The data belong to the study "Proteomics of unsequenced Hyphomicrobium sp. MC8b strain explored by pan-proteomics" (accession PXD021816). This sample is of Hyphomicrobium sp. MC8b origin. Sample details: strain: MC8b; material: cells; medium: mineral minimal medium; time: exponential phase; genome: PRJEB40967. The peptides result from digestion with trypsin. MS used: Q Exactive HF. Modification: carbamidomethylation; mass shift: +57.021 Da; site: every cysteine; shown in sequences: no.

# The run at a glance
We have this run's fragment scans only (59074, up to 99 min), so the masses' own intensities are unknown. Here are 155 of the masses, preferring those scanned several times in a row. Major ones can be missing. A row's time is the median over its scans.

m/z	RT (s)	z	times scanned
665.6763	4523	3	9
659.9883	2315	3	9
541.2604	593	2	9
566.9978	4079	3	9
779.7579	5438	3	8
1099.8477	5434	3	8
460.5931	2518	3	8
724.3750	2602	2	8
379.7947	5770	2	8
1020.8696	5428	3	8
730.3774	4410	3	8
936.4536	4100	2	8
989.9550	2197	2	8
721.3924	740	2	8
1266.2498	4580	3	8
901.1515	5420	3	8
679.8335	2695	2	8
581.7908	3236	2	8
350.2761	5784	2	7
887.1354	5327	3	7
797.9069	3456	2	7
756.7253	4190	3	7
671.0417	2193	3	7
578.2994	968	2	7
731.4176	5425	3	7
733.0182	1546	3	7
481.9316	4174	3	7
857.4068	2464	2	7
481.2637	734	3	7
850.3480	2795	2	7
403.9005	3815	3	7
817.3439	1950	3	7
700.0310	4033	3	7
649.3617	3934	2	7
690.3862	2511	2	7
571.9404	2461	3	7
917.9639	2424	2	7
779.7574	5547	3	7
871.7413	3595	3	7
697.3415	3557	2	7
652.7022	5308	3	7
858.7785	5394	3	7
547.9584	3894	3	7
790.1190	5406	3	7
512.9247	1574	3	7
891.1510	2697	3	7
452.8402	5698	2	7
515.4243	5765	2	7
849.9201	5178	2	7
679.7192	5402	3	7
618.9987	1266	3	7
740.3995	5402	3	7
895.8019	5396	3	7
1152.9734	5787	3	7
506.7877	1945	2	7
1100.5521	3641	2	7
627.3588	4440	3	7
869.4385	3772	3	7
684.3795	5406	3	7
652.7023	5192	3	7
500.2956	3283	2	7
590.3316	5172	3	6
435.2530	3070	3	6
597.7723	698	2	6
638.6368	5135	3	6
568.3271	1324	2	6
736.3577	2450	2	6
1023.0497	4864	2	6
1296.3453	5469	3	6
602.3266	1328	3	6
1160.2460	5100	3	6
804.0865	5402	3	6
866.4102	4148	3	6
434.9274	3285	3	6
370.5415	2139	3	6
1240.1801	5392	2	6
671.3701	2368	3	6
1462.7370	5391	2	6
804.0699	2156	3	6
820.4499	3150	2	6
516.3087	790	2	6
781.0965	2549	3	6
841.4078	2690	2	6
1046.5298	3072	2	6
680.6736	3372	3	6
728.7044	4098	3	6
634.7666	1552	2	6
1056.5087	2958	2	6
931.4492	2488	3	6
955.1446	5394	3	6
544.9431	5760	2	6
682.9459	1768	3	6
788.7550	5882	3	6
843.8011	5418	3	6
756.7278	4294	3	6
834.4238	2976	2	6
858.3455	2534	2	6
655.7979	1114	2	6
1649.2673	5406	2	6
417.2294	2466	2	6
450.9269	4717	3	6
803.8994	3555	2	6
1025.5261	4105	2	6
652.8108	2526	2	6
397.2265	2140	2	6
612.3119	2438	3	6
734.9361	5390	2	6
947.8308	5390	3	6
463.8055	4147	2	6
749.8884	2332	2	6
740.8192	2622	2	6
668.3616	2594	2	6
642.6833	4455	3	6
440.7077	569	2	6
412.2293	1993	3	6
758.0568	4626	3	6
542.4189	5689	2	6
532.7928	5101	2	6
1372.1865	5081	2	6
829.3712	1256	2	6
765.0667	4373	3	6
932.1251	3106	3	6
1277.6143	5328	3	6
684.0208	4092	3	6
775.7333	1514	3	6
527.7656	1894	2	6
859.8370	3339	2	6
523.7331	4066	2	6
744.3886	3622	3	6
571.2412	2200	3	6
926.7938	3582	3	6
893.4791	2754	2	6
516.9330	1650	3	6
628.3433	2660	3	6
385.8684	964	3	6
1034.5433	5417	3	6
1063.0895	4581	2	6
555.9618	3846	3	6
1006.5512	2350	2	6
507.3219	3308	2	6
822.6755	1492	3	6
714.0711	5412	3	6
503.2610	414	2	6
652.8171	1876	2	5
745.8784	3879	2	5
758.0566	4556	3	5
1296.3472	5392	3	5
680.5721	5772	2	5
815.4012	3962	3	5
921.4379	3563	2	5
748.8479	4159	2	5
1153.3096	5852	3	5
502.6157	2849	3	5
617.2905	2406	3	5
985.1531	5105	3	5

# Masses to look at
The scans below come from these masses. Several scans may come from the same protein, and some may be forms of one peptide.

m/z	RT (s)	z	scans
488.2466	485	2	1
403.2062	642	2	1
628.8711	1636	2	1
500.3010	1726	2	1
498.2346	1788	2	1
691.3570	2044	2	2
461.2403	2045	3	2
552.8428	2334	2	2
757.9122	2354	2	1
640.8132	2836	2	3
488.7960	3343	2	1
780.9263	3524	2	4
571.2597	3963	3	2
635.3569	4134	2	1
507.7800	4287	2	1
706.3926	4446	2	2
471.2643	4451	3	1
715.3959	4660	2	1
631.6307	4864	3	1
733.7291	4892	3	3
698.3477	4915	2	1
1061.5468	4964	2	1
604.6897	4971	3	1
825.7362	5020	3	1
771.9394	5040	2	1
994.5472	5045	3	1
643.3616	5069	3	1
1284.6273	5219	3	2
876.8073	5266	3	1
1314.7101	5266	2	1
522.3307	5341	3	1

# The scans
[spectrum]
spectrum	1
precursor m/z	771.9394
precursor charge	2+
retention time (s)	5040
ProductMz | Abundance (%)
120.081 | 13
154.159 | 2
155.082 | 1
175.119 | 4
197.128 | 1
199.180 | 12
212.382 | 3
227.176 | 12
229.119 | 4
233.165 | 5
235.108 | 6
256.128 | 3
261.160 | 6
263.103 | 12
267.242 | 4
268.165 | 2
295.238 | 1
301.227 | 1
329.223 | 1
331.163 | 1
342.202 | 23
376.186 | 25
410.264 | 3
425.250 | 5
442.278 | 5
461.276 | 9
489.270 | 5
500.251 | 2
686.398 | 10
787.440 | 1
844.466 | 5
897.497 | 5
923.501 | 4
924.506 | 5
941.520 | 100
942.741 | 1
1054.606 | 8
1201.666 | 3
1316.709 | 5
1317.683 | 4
Peptide: ILDFIPGTPFPVAR (high, 99%)
Peaks accounted for:
120.081: Imm-F
155.082: int. PG
175.119: y1+
197.128: int. PV
199.180: a2+
227.176: b2+
229.119: int. LD
233.165: int. FI-CO
235.108: int. DF-CO
256.128: int. PGT
261.160: int. FI
263.103: int. DF
268.165: int. IPG
342.202: b3+
376.186: int. LDF
425.250: y4-NH3+
442.278: y4+
461.276: a4+
489.270: b4+
500.251: int. PGTPF
686.398: y6+
787.440: y7+
844.466: y8+
923.501: y9-H2O+
941.520: y9+
1054.606: y10+
1201.666: y11+
1316.709: y12+

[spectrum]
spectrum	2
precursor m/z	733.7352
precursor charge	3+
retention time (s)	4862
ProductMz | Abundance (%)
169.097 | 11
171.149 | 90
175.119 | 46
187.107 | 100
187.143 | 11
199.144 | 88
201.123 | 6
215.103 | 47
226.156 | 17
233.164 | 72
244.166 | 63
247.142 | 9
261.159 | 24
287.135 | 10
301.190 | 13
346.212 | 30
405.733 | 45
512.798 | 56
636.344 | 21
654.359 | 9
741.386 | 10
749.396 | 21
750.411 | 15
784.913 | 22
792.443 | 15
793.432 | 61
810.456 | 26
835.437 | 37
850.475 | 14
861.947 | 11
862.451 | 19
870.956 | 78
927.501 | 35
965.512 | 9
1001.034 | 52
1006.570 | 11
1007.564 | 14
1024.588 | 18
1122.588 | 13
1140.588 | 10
Peptide: VVFIATANMLDTIPGPLRDR (fairly high, 90%)
Peaks accounted for:
171.149: a2+
175.119: y1+
199.144: b2+
233.164: int. FI-CO
247.142: int. VF
261.159: int. FI
287.135: int. TAN
346.212: b3+
405.733: y7++
512.798: y9++
636.344: int. PGPLRD
749.396: y13++
784.913: y14++
792.443: y7-H2O+
793.432: y7-NH3+
810.456: y7+
835.437: y15++
861.947: y16-H2O++
862.451: y16-NH3++
870.956: y16++
927.501: y17++
1001.034: y18++
1006.570: y9-H2O+
1007.564: y9-NH3+
1024.588: y9+
1122.588: y10-NH3+

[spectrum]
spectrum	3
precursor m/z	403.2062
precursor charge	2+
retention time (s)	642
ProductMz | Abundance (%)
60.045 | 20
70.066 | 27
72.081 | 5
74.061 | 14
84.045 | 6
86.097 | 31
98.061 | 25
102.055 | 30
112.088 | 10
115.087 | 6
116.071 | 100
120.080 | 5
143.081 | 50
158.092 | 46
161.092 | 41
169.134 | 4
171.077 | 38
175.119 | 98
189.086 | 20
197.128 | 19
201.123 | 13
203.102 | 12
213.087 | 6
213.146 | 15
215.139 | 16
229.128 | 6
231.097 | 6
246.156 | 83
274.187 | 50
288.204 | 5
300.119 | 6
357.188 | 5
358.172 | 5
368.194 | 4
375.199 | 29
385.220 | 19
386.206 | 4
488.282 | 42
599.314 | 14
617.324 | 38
Peptide: STEIEAR (fairly high, 95%)
Peaks accounted for:
60.045: a1+
74.061: Imm-T
84.045: Imm-E-H2O
86.097: Imm-L/I
102.055: Imm-E
112.088: Imm-R-NH3
158.092: y1-NH3+
161.092: a2+
171.077: b2-H2O+
175.119: y1+
189.086: b2+
203.102: int. TE-CO
213.087: int. TE-H2O
229.128: y2-NH3+
231.097: int. TE
246.156: y2+
300.119: b3-H2O+
357.188: y3-H2O+
358.172: y3-NH3+
375.199: y3+
488.282: y4+
599.314: y5-H2O+
617.324: y5+

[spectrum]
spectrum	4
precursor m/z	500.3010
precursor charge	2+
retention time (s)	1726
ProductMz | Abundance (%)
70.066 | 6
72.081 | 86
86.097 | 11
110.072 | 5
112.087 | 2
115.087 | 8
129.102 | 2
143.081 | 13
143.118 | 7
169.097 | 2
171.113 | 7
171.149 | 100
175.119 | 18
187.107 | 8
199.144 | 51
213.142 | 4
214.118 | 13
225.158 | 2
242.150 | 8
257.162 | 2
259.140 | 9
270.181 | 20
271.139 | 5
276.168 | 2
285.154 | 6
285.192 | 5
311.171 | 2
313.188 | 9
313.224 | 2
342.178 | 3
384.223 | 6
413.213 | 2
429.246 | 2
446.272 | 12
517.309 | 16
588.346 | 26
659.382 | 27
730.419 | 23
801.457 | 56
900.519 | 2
Peptide: VVAAAAAGITR (high, 99%)
Peaks accounted for:
72.081: Imm-V
86.097: Imm-L/I
112.087: Imm-R-NH3
115.087: int. AA-CO
143.081: int. AA
143.118: int. VA-CO
171.113: int. VA
171.149: a2+
175.119: y1+
199.144: b2+
214.118: int. AAA
242.150: int. VAA
259.140: y2-NH3+
270.181: b3+
271.139: int. AAAG
276.168: y2+
285.154: int. AAAA
313.188: int. VAAA
429.246: y4-NH3+
446.272: y4+
517.309: y5+
588.346: y6+
659.382: y7+
730.419: y8+
801.457: y9+
900.519: y10+

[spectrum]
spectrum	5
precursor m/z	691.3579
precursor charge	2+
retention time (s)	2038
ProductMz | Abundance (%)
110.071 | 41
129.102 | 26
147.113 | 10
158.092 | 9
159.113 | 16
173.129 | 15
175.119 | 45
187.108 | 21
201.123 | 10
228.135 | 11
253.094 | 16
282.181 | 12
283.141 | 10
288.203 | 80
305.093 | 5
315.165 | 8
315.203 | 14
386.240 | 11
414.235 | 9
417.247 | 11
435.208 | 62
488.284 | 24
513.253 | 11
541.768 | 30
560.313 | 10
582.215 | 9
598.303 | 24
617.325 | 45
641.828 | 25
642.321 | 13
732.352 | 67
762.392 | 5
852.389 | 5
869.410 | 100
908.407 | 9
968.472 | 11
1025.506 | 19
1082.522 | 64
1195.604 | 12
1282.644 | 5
Peptide: VSLGGVHDEAEIR (high, 99%)
Peaks accounted for:
110.071: Imm-H
158.092: y1-NH3+
159.113: a2+
173.129: int. SL-CO
175.119: y1+
187.108: b2+
201.123: int. SL
228.135: int. LGG
253.094: int. HD
282.181: b3-H2O+
288.203: y2+
315.165: int. SLGG
386.240: a5+
414.235: b5+
417.247: y3+
435.208: y7++
488.284: y4+
513.253: y9++
541.768: y10++
598.303: y11++
617.325: y5+
641.828: y12++
732.352: y6+
852.389: y7-NH3+
869.410: y7+
968.472: y8+
1025.506: y9+
1082.522: y10+
1195.604: y11+
1282.644: y12+

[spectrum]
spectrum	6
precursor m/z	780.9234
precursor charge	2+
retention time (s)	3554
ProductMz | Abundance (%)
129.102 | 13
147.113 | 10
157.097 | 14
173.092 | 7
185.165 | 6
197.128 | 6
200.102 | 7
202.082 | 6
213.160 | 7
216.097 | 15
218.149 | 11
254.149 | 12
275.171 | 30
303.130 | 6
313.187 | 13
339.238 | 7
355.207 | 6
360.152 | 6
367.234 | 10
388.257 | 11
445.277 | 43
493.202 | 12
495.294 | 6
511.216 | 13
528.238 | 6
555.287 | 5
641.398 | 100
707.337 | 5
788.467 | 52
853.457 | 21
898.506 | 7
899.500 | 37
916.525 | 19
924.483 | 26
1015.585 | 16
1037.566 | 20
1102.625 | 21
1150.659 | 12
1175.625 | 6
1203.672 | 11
Peptide: VGSNTSVQFPVGLGAK (high, 99%)
Peaks accounted for:
129.102: a2+
147.113: y1+
157.097: b2+
197.128: int. PV
202.082: int. SN
216.097: int. NT
218.149: y2+
254.149: int. PVG
275.171: y3+
303.130: int. SNT
360.152: int. GSNT
367.234: int. PVGL
388.257: y4+
445.277: y5+
495.294: int. PVGLGA
528.238: b6-H2O+
641.398: y7+
788.467: y8+
899.500: y9-NH3+
916.525: y9+
1015.585: y10+
1102.625: y11+
1203.672: y12+

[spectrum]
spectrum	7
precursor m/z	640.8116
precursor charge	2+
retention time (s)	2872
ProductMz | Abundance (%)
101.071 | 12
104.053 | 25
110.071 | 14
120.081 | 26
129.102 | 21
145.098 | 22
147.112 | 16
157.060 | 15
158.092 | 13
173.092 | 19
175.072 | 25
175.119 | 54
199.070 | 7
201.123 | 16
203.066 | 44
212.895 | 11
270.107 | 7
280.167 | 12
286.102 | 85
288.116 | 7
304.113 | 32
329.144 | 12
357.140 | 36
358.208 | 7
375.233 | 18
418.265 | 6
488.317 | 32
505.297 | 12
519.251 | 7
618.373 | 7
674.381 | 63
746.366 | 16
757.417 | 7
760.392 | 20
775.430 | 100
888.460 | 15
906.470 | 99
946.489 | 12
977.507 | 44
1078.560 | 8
Peptide: SDTAMTGEISLR (high, 99%)
Peaks accounted for:
104.053: Imm-M
145.098: int. TA-CO
158.092: y1-NH3+
173.092: int. TA
175.072: a2+
175.119: y1+
201.123: int. IS
203.066: b2+
270.107: int. DTA-H2O
286.102: b3-H2O+
288.116: int. DTA
304.113: b3+
357.140: b4-H2O+
358.208: y3-NH3+
375.233: y3+
488.317: y4+
674.381: y6+
757.417: y7-H2O+
775.430: y7+
888.460: y8-H2O+
906.470: y8+
977.507: y9+
1078.560: y10+

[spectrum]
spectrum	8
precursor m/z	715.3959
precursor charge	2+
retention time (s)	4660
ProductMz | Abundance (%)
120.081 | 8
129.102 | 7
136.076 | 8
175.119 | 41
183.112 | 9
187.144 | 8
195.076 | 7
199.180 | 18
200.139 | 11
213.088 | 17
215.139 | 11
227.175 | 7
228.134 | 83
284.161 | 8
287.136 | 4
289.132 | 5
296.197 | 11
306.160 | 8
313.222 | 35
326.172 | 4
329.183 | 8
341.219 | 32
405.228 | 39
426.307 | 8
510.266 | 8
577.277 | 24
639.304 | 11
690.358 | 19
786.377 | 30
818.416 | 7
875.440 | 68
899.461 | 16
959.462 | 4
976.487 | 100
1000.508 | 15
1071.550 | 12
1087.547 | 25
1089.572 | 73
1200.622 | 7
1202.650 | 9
Peptide: GGLILTGQLGDVMR (high, 99%)
Peaks accounted for:
175.119: y1+
187.144: int. LT-CO
199.180: int. LI-CO
200.139: a3+
215.139: int. LT
227.175: int. LI
228.134: b3+
287.136: int. TGQ
289.132: y2-NH3+
306.160: y2+
313.222: a4+
341.219: b4+
405.228: y3+
577.277: y5+
690.358: y6+
818.416: y7+
875.440: y8+
959.462: y9-NH3+
976.487: y9+
1089.572: y10+
1202.650: y11+

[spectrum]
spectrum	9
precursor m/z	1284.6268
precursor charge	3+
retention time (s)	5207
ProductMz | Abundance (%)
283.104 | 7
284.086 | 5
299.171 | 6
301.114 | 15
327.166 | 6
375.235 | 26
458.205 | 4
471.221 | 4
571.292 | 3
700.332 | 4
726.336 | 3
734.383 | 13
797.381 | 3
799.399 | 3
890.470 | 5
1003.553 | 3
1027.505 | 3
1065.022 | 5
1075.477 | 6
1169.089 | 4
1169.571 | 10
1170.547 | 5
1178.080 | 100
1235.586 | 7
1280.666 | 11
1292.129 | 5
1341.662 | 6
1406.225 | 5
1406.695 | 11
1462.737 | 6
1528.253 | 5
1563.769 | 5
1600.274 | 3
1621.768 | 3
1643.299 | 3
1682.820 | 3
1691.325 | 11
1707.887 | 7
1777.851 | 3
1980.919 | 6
Peptide: GIQGDPSAAMLEVLDPEQNSTFRDNYLGVPFDLSR (fairly high, 90%)
Peaks accounted for:
299.171: b3+
301.114: int. QGD
327.166: int. PSAA
375.235: y3+
458.205: int. PSAAM
471.221: b5+
571.292: int. PSAAML
726.336: b8+
734.383: y6+
797.381: b9+
890.470: y8+
1003.553: y9+
1065.022: y18++
1169.571: y20-NH3++
1170.547: b12+
1178.080: y20++
1235.586: y21++
1280.666: y11+
1292.129: y22++
1341.662: y23++
1462.737: y25++
1528.253: y26++
1563.769: y27++
1682.820: y30-NH3++
1691.325: y30++

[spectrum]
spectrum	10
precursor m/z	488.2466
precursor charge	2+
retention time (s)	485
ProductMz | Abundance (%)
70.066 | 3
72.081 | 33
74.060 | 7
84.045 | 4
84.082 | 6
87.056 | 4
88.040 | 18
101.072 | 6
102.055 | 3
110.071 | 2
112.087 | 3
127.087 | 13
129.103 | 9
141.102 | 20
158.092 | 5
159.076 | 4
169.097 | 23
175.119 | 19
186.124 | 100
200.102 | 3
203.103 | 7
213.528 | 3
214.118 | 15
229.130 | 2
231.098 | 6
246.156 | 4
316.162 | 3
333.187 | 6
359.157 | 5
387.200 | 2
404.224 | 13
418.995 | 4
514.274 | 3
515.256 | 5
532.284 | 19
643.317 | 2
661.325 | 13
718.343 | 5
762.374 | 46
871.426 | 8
Peptide: NVTEQASAR (high, 99%)
Peaks accounted for:
72.081: Imm-V
74.060: Imm-T
84.045: Imm-E-H2O
87.056: a1+
101.072: Imm-Q
102.055: Imm-E
112.087: Imm-R-NH3
158.092: y1-NH3+
159.076: int. AS
175.119: y1+
186.124: a2+
200.102: int. QA
203.103: int. TE-CO
214.118: b2+
229.130: y2-NH3+
231.098: int. TE
246.156: y2+
316.162: y3-NH3+
333.187: y3+
359.157: int. TEQ
387.200: y4-NH3+
404.224: y4+
514.274: y5-H2O+
515.256: y5-NH3+
532.284: y5+
661.325: y6+
762.374: y7+

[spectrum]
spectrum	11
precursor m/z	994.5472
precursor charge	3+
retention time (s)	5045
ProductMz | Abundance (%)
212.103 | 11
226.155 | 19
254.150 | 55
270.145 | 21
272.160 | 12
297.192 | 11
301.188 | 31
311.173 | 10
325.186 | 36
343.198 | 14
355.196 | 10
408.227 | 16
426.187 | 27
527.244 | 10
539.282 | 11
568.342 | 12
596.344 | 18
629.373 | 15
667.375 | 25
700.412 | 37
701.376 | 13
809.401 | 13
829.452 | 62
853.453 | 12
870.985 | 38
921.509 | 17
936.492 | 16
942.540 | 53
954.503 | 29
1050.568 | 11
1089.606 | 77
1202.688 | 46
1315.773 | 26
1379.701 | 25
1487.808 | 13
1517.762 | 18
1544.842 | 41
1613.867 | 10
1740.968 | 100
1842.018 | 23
Peptide: TSVPGVATGLAWTPVGGDILFIEATRAPGK (fairly high, 90%)
Peaks accounted for:
254.150: int. VPG
270.145: b3-H2O+
272.160: int. VAT
301.188: y3+
311.173: int. PVGG
325.186: int. PGVA
343.198: int. ATGL
355.196: y4-NH3+
539.282: int. PVGGDI
629.373: y6+
700.412: y7+
829.452: y8+
870.985: y17++
921.509: y18++
942.540: y9+
1089.606: y10+
1202.688: y11+
1315.773: y12+
1544.842: y15+
1740.968: y17+
1842.018: y18+

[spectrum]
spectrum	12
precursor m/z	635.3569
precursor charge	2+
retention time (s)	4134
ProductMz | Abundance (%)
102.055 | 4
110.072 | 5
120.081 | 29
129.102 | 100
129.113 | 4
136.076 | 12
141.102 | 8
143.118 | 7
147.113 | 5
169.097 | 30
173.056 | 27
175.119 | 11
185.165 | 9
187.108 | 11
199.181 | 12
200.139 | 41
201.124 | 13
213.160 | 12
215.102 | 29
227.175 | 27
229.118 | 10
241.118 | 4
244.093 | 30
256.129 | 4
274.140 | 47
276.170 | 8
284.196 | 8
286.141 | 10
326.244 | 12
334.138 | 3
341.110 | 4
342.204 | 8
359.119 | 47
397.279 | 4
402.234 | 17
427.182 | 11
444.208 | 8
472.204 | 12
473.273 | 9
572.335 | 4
Peptide: DGADILLVAKPAS (high, 99%)
Peaks accounted for:
173.056: b2+
244.093: b3+
256.129: y3-H2O+
274.140: y3+
284.196: int. LVA
326.244: int. LLV
341.110: b4-H2O+
342.204: int. DIL
359.119: b4+
397.279: int. LLVA
402.234: y4+
444.208: a5+
472.204: b5+
473.273: y5+
572.335: y6+

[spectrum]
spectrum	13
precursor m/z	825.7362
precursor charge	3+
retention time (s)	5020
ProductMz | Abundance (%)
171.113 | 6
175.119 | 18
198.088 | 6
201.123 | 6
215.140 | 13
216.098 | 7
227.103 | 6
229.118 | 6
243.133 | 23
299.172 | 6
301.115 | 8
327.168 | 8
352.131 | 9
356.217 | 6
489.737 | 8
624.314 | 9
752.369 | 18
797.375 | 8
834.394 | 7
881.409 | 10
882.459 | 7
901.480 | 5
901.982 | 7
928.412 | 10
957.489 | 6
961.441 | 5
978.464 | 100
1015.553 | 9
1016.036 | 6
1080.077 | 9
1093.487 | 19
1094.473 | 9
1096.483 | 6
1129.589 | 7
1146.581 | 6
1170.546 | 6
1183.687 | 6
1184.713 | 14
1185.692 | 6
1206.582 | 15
Compared with scan 9, the neutral mass is about 1376.67 Da lighter. Shared peaks include that scan's b3+, b9+ and b12+. Moved by the same mass, divided by the ion's charge: that scan's y20++ to 489.737 (y8++ here).
Peptide: GIQGDPSAAMLEVLDPEQNSTFR (high, 99%)
Peaks accounted for:
171.113: b2+
175.119: y1+
201.123: int. EV-CO
215.140: int. LE-CO
227.103: int. PE
229.118: int. EV
243.133: int. LE
299.172: b3+
301.115: int. QGD
327.168: int. PSAA
489.737: y8++
624.314: y5+
752.369: y6+
797.375: b9+
881.409: y7+
928.412: b10+
961.441: y8-NH3+
978.464: y8+
1093.487: y9+
1170.546: b12+
1206.582: y10+

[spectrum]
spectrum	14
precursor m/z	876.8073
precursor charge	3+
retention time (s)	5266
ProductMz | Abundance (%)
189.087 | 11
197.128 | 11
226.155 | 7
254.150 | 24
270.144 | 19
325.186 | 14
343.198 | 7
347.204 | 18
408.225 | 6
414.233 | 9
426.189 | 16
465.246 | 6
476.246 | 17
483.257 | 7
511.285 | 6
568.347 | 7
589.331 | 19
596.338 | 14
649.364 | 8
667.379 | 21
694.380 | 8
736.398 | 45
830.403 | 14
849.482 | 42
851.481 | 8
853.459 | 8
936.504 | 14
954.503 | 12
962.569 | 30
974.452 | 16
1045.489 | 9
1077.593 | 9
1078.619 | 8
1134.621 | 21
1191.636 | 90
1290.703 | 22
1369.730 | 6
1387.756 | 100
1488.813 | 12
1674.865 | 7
Relative to scan 11, this peptide measures about 353.22 Da lighter. Moved by the same mass: that scan's y9+ to 589.331 (y5+ here), y10+ to 736.398 (y6+ here), y11+ to 849.482 (y7+ here), y12+ to 962.569 (y8+ here), y15+ to 1191.636 (y11+ here).
Peptide: TSVPGVATGLAWTPVGGDILFIEATR (high, 99%)
Peaks accounted for:
189.087: b2+
197.128: int. VP
254.150: int. VPG
270.144: b3-H2O+
325.186: int. PGVA
343.198: int. ATGL
347.204: y3+
476.246: y4+
483.257: int. PGVATG
589.331: y5+
694.380: y13++
736.398: y6+
849.482: y7+
962.569: y8+
1077.593: y9+
1134.621: y10+
1191.636: y11+
1290.703: y12+
1387.756: y13+
1488.813: y14+

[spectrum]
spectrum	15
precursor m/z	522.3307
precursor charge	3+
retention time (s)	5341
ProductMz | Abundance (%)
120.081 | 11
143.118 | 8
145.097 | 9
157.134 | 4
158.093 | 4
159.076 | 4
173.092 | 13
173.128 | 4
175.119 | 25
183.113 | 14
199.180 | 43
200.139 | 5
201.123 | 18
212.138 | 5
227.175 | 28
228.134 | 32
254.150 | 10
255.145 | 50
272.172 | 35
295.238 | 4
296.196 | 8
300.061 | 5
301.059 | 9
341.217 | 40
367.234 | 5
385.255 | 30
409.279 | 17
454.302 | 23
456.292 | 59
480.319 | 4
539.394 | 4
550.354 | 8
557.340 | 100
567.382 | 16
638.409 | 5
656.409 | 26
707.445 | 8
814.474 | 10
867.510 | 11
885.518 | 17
Peptide: LLLNLIASAVTALPR (high, 99%)
Peaks accounted for:
145.097: int. TA-CO
158.093: y1-NH3+
159.076: int. AS
173.092: int. TA
173.128: int. VT-CO
175.119: y1+
183.113: int. VT-H2O
199.180: a2+
200.139: int. LN-CO
201.123: int. VT
227.175: b2+
228.134: int. LN
255.145: y2-NH3+
272.172: y2+
341.217: int. LLN
385.255: y3+
454.302: b4+
456.292: y4+
539.394: a5+
550.354: b5-NH3+
557.340: y5+
567.382: b5+
656.409: y6+
814.474: y8+
867.510: y9-H2O+
885.518: y9+

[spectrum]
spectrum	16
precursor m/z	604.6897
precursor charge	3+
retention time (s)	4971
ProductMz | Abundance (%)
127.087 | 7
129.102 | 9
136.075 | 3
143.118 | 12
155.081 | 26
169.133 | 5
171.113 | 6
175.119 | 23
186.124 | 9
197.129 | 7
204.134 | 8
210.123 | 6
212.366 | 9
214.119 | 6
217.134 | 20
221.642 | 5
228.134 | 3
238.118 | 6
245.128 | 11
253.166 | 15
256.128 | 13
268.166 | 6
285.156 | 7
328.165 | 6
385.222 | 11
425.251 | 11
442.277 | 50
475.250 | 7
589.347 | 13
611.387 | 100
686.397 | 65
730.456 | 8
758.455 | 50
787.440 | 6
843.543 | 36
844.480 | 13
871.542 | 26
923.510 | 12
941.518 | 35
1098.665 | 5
Relative to scan 1, this peptide measures about 269.18 Da heavier. The peaks in common include scan 1's y1+, y4+, y6+, y7+ and y9+. Shifted by that mass: that scan's b3+ to 611.387 (b5+ here), b4+ to 758.455 (b6+ here).
Peptide: IRILDFIPGTPFPVAR (high, 99%)
Peaks accounted for:
127.087: b2-NH3++
143.118: int. VA-CO
155.081: int. PG
169.133: int. PV-CO
171.113: int. VA
175.119: y1+
197.129: int. PV
217.134: int. PF-CO
221.642: y4++
238.118: int. PGT-H2O
245.128: int. PF
253.166: b2-NH3+
256.128: int. PGT
268.166: int. IPG
385.222: y7-H2O++
425.251: y4-NH3+
442.277: y4+
589.347: y5+
611.387: b5+
686.397: y6+
730.456: a6+
758.455: b6+
787.440: y7+
843.543: a7+
871.542: b7+
923.510: y9-H2O+
941.518: y9+

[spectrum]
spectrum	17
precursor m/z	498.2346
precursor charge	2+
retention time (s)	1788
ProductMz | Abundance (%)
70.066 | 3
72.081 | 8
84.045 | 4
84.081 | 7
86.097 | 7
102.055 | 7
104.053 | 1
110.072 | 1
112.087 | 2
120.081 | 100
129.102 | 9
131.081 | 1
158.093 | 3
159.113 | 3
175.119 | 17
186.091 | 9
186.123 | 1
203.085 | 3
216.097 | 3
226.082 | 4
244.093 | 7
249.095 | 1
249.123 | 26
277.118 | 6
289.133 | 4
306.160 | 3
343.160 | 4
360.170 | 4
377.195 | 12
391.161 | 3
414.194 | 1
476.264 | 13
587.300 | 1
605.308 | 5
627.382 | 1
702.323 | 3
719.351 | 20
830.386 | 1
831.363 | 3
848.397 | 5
Peptide: FENEVAMR (high, 99%)
Peaks accounted for:
72.081: Imm-V
84.045: Imm-E-H2O
102.055: Imm-E
104.053: Imm-M
112.087: Imm-R-NH3
120.081: Imm-F
158.093: y1-NH3+
175.119: y1+
203.085: int. AM
216.097: int. EN-CO
226.082: int. EN-H2O
244.093: int. EN
249.123: a2+
277.118: b2+
289.133: y2-NH3+
306.160: y2+
343.160: int. NEV
360.170: y3-NH3+
377.195: y3+
391.161: b3+
476.264: y4+
587.300: y5-H2O+
605.308: y5+
702.323: y6-NH3+
719.351: y6+
830.386: y7-H2O+
831.363: y7-NH3+
848.397: y7+

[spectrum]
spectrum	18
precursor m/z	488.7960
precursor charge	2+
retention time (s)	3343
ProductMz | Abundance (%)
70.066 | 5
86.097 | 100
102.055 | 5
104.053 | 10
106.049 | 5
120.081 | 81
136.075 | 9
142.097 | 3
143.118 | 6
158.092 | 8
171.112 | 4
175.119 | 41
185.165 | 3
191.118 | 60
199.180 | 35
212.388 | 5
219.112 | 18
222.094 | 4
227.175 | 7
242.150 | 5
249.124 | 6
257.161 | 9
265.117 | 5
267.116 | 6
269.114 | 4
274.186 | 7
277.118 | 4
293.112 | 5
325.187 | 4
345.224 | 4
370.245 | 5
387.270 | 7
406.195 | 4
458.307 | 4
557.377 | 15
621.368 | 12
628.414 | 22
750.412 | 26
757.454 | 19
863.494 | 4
Peptide: IIEYLAVR (high, 99%)
Peaks accounted for:
86.097: Imm-L/I
102.055: Imm-E
136.075: Imm-Y
143.118: int. AV-CO
158.092: y1-NH3+
171.112: int. AV
175.119: y1+
199.180: a2+
227.175: b2+
257.161: y2-NH3+
265.117: int. EY-CO
274.186: y2+
293.112: int. EY
345.224: y3+
406.195: int. IEY
458.307: y4+
621.368: y5+
750.412: y6+
863.494: y7+

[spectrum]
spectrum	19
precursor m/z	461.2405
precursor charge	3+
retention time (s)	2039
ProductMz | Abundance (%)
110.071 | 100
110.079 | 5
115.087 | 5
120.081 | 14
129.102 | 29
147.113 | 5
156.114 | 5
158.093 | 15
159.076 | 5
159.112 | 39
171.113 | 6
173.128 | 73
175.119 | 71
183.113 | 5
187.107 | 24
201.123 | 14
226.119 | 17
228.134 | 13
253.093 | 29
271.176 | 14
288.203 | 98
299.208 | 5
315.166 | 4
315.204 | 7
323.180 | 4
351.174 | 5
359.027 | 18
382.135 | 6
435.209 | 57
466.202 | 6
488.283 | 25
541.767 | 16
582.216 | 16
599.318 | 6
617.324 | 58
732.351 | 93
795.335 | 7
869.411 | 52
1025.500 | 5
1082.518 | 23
The same neutral mass as scan 5, at another charge and at about the same time. Shared peaks include that scan's y4+, y5+, y6+, y7+, y7++, y9+, y10+ and y10++.
Peptide: VSLGGVHDEAEIR (high, 99%)
Peaks accounted for:
110.071: Imm-H
158.093: y1-NH3+
159.112: a2+
171.113: int. LG
173.128: int. SL-CO
175.119: y1+
183.113: int. SL-H2O
187.107: b2+
201.123: int. SL
228.134: int. LGG
253.093: int. HD
271.176: y2-NH3+
288.203: y2+
315.166: int. SLGG
382.135: int. HDE
435.209: y7++
488.283: y4+
541.767: y10++
599.318: y5-H2O+
617.324: y5+
732.351: y6+
869.411: y7+
1025.500: y9+
1082.518: y10+

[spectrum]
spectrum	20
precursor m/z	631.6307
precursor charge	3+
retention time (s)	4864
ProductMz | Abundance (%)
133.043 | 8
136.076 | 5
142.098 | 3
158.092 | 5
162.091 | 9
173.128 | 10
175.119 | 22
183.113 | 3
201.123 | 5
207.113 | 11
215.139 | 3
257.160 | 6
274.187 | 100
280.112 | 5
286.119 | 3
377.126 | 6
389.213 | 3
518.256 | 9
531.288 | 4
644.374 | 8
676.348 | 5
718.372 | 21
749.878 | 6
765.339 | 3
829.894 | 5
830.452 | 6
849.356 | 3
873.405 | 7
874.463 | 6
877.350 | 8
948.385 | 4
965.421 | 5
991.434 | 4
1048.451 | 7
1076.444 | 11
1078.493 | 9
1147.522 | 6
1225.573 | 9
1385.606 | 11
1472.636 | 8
Peptide: FSCFLAEAAGVSIEDVR with a sodium ion in place of a proton (+21.982 Da); the site is not settled (fairly high, 90%)
Peaks accounted for:
133.043: Imm-C(cam)
158.092: y1-NH3+
173.128: int. SI-CO
175.119: y1+
183.113: int. SI-H2O
201.123: int. SI
207.113: a2+
257.160: y2-NH3+
274.187: y2+
377.126: b3-H2O+
389.213: y3+
518.256: y4+
676.348: y13++
718.372: y6+
749.878: y14++
829.894: y15++
849.356: a7+
873.405: y16++
874.463: y8+
877.350: b7+
948.385: b8+
1048.451: a10+
1076.444: b10+

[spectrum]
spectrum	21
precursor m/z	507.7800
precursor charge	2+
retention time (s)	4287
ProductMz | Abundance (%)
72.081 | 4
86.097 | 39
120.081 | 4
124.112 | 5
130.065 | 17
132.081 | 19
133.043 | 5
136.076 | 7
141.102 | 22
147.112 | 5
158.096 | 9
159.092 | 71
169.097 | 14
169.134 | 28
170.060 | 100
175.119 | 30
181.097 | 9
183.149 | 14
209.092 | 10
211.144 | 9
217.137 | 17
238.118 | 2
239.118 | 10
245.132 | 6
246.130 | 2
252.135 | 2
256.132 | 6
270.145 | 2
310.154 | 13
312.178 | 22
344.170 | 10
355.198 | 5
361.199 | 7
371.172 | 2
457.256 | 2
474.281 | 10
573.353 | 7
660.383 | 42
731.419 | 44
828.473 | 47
Peptide: WPASVLWR (high, 99%)
Peaks accounted for:
72.081: Imm-V
86.097: Imm-L/I
141.102: int. PA-CO
159.092: Imm-W
169.097: int. PA
175.119: y1+
238.118: int. PAS-H2O
256.132: int. PAS
344.170: y2-NH3+
355.198: int. PASV
361.199: y2+
457.256: y3-NH3+
474.281: y3+
573.353: y4+
660.383: y5+
731.419: y6+
828.473: y7+

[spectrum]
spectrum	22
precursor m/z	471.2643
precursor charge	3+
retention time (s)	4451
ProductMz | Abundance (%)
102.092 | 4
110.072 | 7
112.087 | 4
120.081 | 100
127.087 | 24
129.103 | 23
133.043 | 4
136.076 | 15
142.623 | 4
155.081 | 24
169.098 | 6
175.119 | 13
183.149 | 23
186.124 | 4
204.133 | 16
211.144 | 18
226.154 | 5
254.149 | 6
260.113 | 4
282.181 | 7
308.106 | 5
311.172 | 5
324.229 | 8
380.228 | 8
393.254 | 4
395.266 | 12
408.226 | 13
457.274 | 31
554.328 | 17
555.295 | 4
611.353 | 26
Peptide: APILCFVGPPGVGK (high, 99%)
Peaks accounted for:
120.081: Imm-F
127.087: int. GP-CO
129.103: y1-H2O+
133.043: Imm-C(cam)
155.081: int. GP
169.098: b2+
183.149: int. PI-CO
186.124: y2-H2O+
204.133: y2+
211.144: int. PI
254.149: int. VGP
282.181: b3+
308.106: int. CF
311.172: int. PGVG
324.229: int. PIL
395.266: b4+
408.226: int. PPGVG
457.274: y5+
554.328: y6+
555.295: b5+
611.353: y7+

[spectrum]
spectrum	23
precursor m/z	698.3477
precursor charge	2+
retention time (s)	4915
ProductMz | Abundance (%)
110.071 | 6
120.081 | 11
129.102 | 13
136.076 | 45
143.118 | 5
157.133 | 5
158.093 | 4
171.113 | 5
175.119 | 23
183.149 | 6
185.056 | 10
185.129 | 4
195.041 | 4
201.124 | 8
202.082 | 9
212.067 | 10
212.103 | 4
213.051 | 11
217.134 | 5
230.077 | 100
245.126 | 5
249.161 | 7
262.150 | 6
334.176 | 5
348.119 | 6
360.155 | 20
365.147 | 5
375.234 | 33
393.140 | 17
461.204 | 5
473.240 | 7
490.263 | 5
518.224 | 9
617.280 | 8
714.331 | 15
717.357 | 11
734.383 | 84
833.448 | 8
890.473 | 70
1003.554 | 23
Compared with scan 9, the neutral mass is about 2456.18 Da lighter. Recurring here: scan 9's y3+, y6+, y8+ and y9+.
Peptide: DNYLGVPFDLSR (high, 99%)
Peaks accounted for:
120.081: Imm-F
136.076: Imm-Y
143.118: int. LG-CO
158.093: y1-NH3+
171.113: int. LG
175.119: y1+
201.124: int. LS
202.082: a2+
212.067: b2-H2O+
213.051: b2-NH3+
230.077: b2+
245.126: y2-NH3+
262.150: y2+
334.176: int. YLG
360.155: int. PFD
365.147: a3+
375.234: y3+
393.140: b3+
473.240: int. PFDL
490.263: y4+
717.357: y6-NH3+
734.383: y6+
833.448: y7+
890.473: y8+
1003.554: y9+

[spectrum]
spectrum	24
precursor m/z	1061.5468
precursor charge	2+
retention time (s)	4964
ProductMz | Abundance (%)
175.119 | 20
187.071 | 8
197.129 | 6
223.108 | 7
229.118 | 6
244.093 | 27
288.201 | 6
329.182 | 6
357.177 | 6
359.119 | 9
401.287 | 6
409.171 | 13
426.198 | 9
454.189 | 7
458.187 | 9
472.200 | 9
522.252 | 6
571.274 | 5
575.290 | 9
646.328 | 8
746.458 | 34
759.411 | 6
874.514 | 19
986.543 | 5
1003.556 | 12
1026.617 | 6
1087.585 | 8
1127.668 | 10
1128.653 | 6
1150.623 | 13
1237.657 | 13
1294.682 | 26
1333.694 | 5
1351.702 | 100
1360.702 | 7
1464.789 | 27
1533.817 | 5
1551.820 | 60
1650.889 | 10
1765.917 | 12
Peptide: GGEIDVSIGGSFEQPTFLIR (high, 99%)
Peaks accounted for:
175.119: y1+
187.071: int. GE
229.118: int. ID
244.093: b3+
288.201: y2+
329.182: a4+
357.177: b4+
401.287: y3+
454.189: b5-H2O+
472.200: b5+
571.274: b6+
746.458: y6+
874.514: y7+
986.543: y8-NH3+
1003.556: y8+
1150.623: y9+
1237.657: y10+
1294.682: y11+
1333.694: y12-H2O+
1351.702: y12+
1464.789: y13+
1533.817: y14-H2O+
1551.820: y14+
1650.889: y15+
1765.917: y16+

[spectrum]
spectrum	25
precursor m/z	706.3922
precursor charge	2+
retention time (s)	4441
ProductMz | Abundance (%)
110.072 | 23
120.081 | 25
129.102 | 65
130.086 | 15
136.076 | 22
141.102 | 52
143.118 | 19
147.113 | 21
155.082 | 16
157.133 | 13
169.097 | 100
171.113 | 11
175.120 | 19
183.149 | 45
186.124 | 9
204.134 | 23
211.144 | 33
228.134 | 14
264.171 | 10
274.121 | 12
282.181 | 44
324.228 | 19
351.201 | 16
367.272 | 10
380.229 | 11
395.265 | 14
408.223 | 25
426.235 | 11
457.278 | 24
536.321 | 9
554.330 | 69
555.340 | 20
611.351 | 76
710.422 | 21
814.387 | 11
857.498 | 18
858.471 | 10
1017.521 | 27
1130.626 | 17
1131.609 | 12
The same neutral mass as scan 22, at another charge and at about the same time. The peaks in common include scan 22's b2+, b3+, b4+, y2+, y5+, y6+ and y7+.
Peptide: APILCFVGPPGVGK (high, 99%)
Peaks accounted for:
120.081: Imm-F
129.102: y1-H2O+
130.086: y1-NH3+
141.102: a2+
147.113: y1+
155.082: int. GP
169.097: b2+
183.149: int. PI-CO
186.124: y2-H2O+
204.134: y2+
211.144: int. PI
264.171: b3-H2O+
274.121: int. LC
282.181: b3+
324.228: int. PIL
351.201: int. VGPP
367.272: a4+
395.265: b4+
408.223: int. PPGVG
457.278: y5+
554.330: y6+
611.351: y7+
710.422: y8+
1017.521: y10+

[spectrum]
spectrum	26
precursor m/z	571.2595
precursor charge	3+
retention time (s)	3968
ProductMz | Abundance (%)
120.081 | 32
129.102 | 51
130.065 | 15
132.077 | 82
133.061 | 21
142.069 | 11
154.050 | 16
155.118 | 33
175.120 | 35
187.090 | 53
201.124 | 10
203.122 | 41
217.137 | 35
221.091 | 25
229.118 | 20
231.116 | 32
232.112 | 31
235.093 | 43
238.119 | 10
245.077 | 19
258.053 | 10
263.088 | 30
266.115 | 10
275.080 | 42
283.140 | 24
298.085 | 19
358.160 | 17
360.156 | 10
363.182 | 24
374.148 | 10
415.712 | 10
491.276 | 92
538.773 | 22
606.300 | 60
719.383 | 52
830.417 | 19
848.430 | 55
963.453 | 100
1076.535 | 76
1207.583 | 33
Peptide: NCVMMLDEIDKMGR (high, 99%)
Peaks accounted for:
175.120: y1+
201.124: int. LD-CO
203.122: int. VM-CO
229.118: int. LD
231.116: int. VM
235.093: int. MM-CO
245.077: int. DE
258.053: b2-NH3+
263.088: int. MM
275.080: b2+
358.160: int. LDE
360.156: int. MLD
363.182: y3+
374.148: b3+
415.712: y7-H2O++
491.276: y4+
538.773: y9++
606.300: y5+
719.383: y6+
830.417: y7-H2O+
848.430: y7+
963.453: y8+
1076.535: y9+
1207.583: y10+

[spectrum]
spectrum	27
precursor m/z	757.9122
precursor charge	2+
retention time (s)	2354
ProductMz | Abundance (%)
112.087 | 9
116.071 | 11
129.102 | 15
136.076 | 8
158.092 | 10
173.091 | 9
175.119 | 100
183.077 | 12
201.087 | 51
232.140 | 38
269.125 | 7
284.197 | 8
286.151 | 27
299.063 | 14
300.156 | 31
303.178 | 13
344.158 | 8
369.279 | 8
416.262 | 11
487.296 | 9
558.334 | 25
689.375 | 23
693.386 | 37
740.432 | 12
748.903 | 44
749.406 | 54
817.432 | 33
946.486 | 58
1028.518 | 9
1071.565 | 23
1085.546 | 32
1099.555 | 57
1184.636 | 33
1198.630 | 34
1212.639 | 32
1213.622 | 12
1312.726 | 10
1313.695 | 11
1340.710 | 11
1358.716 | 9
Peptide: EAVLREQMAAIQR (high, 99%)
Peaks accounted for:
112.087: Imm-R-NH3
158.092: y1-NH3+
173.091: a2+
175.119: y1+
183.077: b2-H2O+
201.087: b2+
284.197: int. AVL
286.151: y2-NH3+
300.156: b3+
303.178: y2+
416.262: y3+
487.296: y4+
558.334: y5+
689.375: y6+
693.386: y12++
748.903: prec-H2O++
749.406: prec-H2O++ 13C
817.432: y7+
1028.518: b9+
1071.565: a10+
1085.546: y9-NH3+
1099.555: b10+
1184.636: a11+
1198.630: y10-NH3+
1212.639: b11+
1340.710: b12+

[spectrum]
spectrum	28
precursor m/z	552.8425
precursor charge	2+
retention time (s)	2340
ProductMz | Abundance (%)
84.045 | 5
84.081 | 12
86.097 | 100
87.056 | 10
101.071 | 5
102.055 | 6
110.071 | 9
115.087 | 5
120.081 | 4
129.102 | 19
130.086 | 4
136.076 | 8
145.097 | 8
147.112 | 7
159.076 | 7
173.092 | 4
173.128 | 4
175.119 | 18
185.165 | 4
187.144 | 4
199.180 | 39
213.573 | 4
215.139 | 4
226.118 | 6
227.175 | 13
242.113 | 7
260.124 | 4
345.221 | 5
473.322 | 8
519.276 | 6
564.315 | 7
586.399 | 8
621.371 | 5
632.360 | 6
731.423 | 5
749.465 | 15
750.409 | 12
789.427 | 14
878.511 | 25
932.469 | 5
Relative to scan 18, this peptide measures about 128.09 Da heavier. Recurring here: that scan's b2+. Moved by the same mass: that scan's y3+ to 473.322 (y4+ here), y4+ to 586.399 (y5+ here), y5+ to 749.465 (y6+ here), y6+ to 878.511 (y7+ here).
Peptide: IIEYLAVRK (high, 99%)
Peaks accounted for:
84.045: Imm-E-H2O
84.081: Imm-K-NH3
86.097: Imm-L/I
102.055: Imm-E
129.102: y1-H2O+
130.086: y1-NH3+
136.076: Imm-Y
147.112: y1+
199.180: a2+
227.175: b2+
473.322: y4+
519.276: b4+
586.399: y5+
632.360: b5+
749.465: y6+
878.511: y7+

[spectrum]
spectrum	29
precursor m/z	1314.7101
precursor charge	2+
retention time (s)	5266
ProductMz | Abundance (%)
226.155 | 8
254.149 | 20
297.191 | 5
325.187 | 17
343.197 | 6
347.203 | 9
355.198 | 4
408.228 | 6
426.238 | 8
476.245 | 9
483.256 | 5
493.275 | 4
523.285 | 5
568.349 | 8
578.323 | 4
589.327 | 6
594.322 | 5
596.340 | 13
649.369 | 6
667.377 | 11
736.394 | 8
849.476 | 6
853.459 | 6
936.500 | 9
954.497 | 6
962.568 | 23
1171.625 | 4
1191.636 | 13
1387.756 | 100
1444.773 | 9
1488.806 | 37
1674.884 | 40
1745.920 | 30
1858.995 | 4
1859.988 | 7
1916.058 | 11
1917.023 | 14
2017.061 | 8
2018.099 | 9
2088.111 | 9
Same neutral mass as scan 14, in a different charge state and at about the same time. Shared peaks include that scan's y4+, y5+, y6+, y7+, y8+, y11+, y13+ and y14+.
Peptide: TSVPGVATGLAWTPVGGDILFIEATR (high, 99%)
Peaks accounted for:
254.149: int. VPG
325.187: int. PGVA
343.197: int. ATGL
347.203: y3+
355.198: int. TPVG
426.238: int. PGVAT
476.245: y4+
483.256: int. PGVATG
523.285: b6-H2O+
589.327: y5+
594.322: b7-H2O+
736.394: y6+
849.476: y7+
962.568: y8+
1191.636: y11+
1387.756: y13+
1488.806: y14+
1674.884: y15+
1745.920: y16+
1858.995: y17+
1859.988: y17+ 13C
2017.061: y19+
2088.111: y20+

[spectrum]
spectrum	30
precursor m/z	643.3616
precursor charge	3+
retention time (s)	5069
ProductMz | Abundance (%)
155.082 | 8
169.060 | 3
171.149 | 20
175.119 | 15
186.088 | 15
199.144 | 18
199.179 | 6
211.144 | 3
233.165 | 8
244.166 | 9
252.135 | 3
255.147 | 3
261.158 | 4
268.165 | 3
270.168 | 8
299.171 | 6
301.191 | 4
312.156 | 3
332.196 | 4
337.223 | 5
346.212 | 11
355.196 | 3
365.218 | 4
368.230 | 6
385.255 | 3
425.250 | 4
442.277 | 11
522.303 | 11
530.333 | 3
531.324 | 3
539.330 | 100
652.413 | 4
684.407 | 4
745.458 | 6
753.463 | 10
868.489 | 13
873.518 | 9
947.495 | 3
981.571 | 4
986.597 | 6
Relative to scan 2, the neutral mass is about 271.12 Da lighter. The peaks in common include that scan's b2+, b3+ and y1+. Shifted by that mass, divided by the ion's charge: scan 2's y7+ to 539.330 (y5+ here), y7++ to 270.168 (y5++ here), y9+ to 753.463 (y7+ here).
Peptide: VVFIATANMLDTIPGPLR (high, 99%)
Peaks accounted for:
155.082: int. PG
171.149: a2+
175.119: y1+
186.088: int. AN
199.144: b2+
211.144: int. IP
233.165: int. FI-CO
252.135: int. PGP
261.158: int. FI
268.165: int. IPG
270.168: y5++
332.196: int. FIA
346.212: b3+
365.218: int. IPGP
368.230: y3-NH3+
385.255: y3+
425.250: y4-NH3+
442.277: y4+
522.303: y5-NH3+
530.333: b5+
539.330: y5+
652.413: y6+
684.407: b7-H2O+
753.463: y7+
868.489: y8+
947.495: b9+
981.571: y9+

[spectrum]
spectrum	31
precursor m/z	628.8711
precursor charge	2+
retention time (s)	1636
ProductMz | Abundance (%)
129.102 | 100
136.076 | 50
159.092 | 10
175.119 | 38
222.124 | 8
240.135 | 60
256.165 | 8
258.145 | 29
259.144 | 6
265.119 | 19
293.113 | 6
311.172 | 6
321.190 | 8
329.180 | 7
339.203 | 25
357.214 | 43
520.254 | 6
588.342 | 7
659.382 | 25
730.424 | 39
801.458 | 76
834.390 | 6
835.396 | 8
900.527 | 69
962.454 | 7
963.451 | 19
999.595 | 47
Against scan 4, the neutral mass is about 257.14 Da heavier. The peaks in common include scan 4's y1+, y6+, y7+, y8+, y9+ and y10+.
Peptide: EKVVAAAAAGITR (high, 99%)
Peaks accounted for:
175.119: y1+
240.135: b2-H2O+
258.145: b2+
321.190: y7-H2O++
339.203: b3-H2O+
357.214: b3+
588.342: y6+
659.382: y7+
730.424: y8+
801.458: y9+
900.527: y10+
999.595: y11+

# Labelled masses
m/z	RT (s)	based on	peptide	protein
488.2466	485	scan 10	NVTEQASAR	Histidine phosphotransferase ChpT (A0A1I7NJ78)
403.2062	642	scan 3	STEIEAR	a variant or close relative of lon
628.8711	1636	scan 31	EKVVAAAAAGITR	lon
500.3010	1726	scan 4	VVAAAAAGITR	lon
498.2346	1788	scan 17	FENEVAMR	lon
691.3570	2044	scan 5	VSLGGVHDEAEIR	lon
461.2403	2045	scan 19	VSLGGVHDEAEIR	lon
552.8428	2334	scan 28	IIEYLAVRK	a variant or close relative of lon
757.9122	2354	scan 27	EAVLREQMAAIQR	lon
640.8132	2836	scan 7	SDTAMTGEISLR	lon
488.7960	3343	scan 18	IIEYLAVR	a variant or close relative of lon
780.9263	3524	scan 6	VGSNTSVQFPVGLGAK	Phosphate-binding protein PstS (N0B8X7)
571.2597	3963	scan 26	NCVMMLDEIDKMGR	lon
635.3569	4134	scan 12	DGADILLVAKPAS	Histidine phosphotransferase ChpT (A0A1I7NJ78)
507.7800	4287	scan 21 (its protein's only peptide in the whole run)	WPASVLWR	Cytochrome c oxidase subunit I (N0B8P8) (rests on one peptide)
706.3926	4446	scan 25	APILCFVGPPGVGK	lon
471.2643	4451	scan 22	APILCFVGPPGVGK	lon
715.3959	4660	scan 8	GGLILTGQLGDVMR	a variant or close relative of lon
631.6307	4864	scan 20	FSCFLAEAAGVSIEDVR with a sodium ion in place of a proton (+21.982 Da) (unlocalised)	-
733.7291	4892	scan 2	VVFIATANMLDTIPGPLRDR	lon
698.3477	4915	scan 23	DNYLGVPFDLSR	a variant or close relative of lon
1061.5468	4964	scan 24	GGEIDVSIGGSFEQPTFLIR	Histidine phosphotransferase ChpT (A0A1I7NJ78)
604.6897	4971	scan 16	IRILDFIPGTPFPVAR	lon
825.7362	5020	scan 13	GIQGDPSAAMLEVLDPEQNSTFR	a variant or close relative of lon
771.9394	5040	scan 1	ILDFIPGTPFPVAR	lon
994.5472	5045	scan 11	TSVPGVATGLAWTPVGGDILFIEATRAPGK	lon
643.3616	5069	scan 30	VVFIATANMLDTIPGPLR	lon
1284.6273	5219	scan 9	GIQGDPSAAMLEVLDPEQNSTFRDNYLGVPFDLSR	a variant or close relative of lon
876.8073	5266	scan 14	TSVPGVATGLAWTPVGGDILFIEATR	lon
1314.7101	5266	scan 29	TSVPGVATGLAWTPVGGDILFIEATR	lon
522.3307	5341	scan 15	LLLNLIASAVTALPR	Histidine phosphotransferase ChpT (A0A1I7NJ78)

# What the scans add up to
- Scans 1, 2, 3, 4, 5, 7, 8, 9, 11, 13, 14, 16, 17, 18, 19, 22, 23, 25, 26, 27, 28, 29, 30 and 31: 21 peptides of Lon protease (lon, N0B9R5, Hyphomicrobium denitrificans) or of its close relatives.
- Scans 10, 12, 15 and 24: 4 peptides of Histidine phosphotransferase ChpT (SAMN04488557_2400, A0A1I7NJ78, Hyphomicrobium facile). These scans cover residues 56-64, 120-154 and 203-215 of its 215 residues.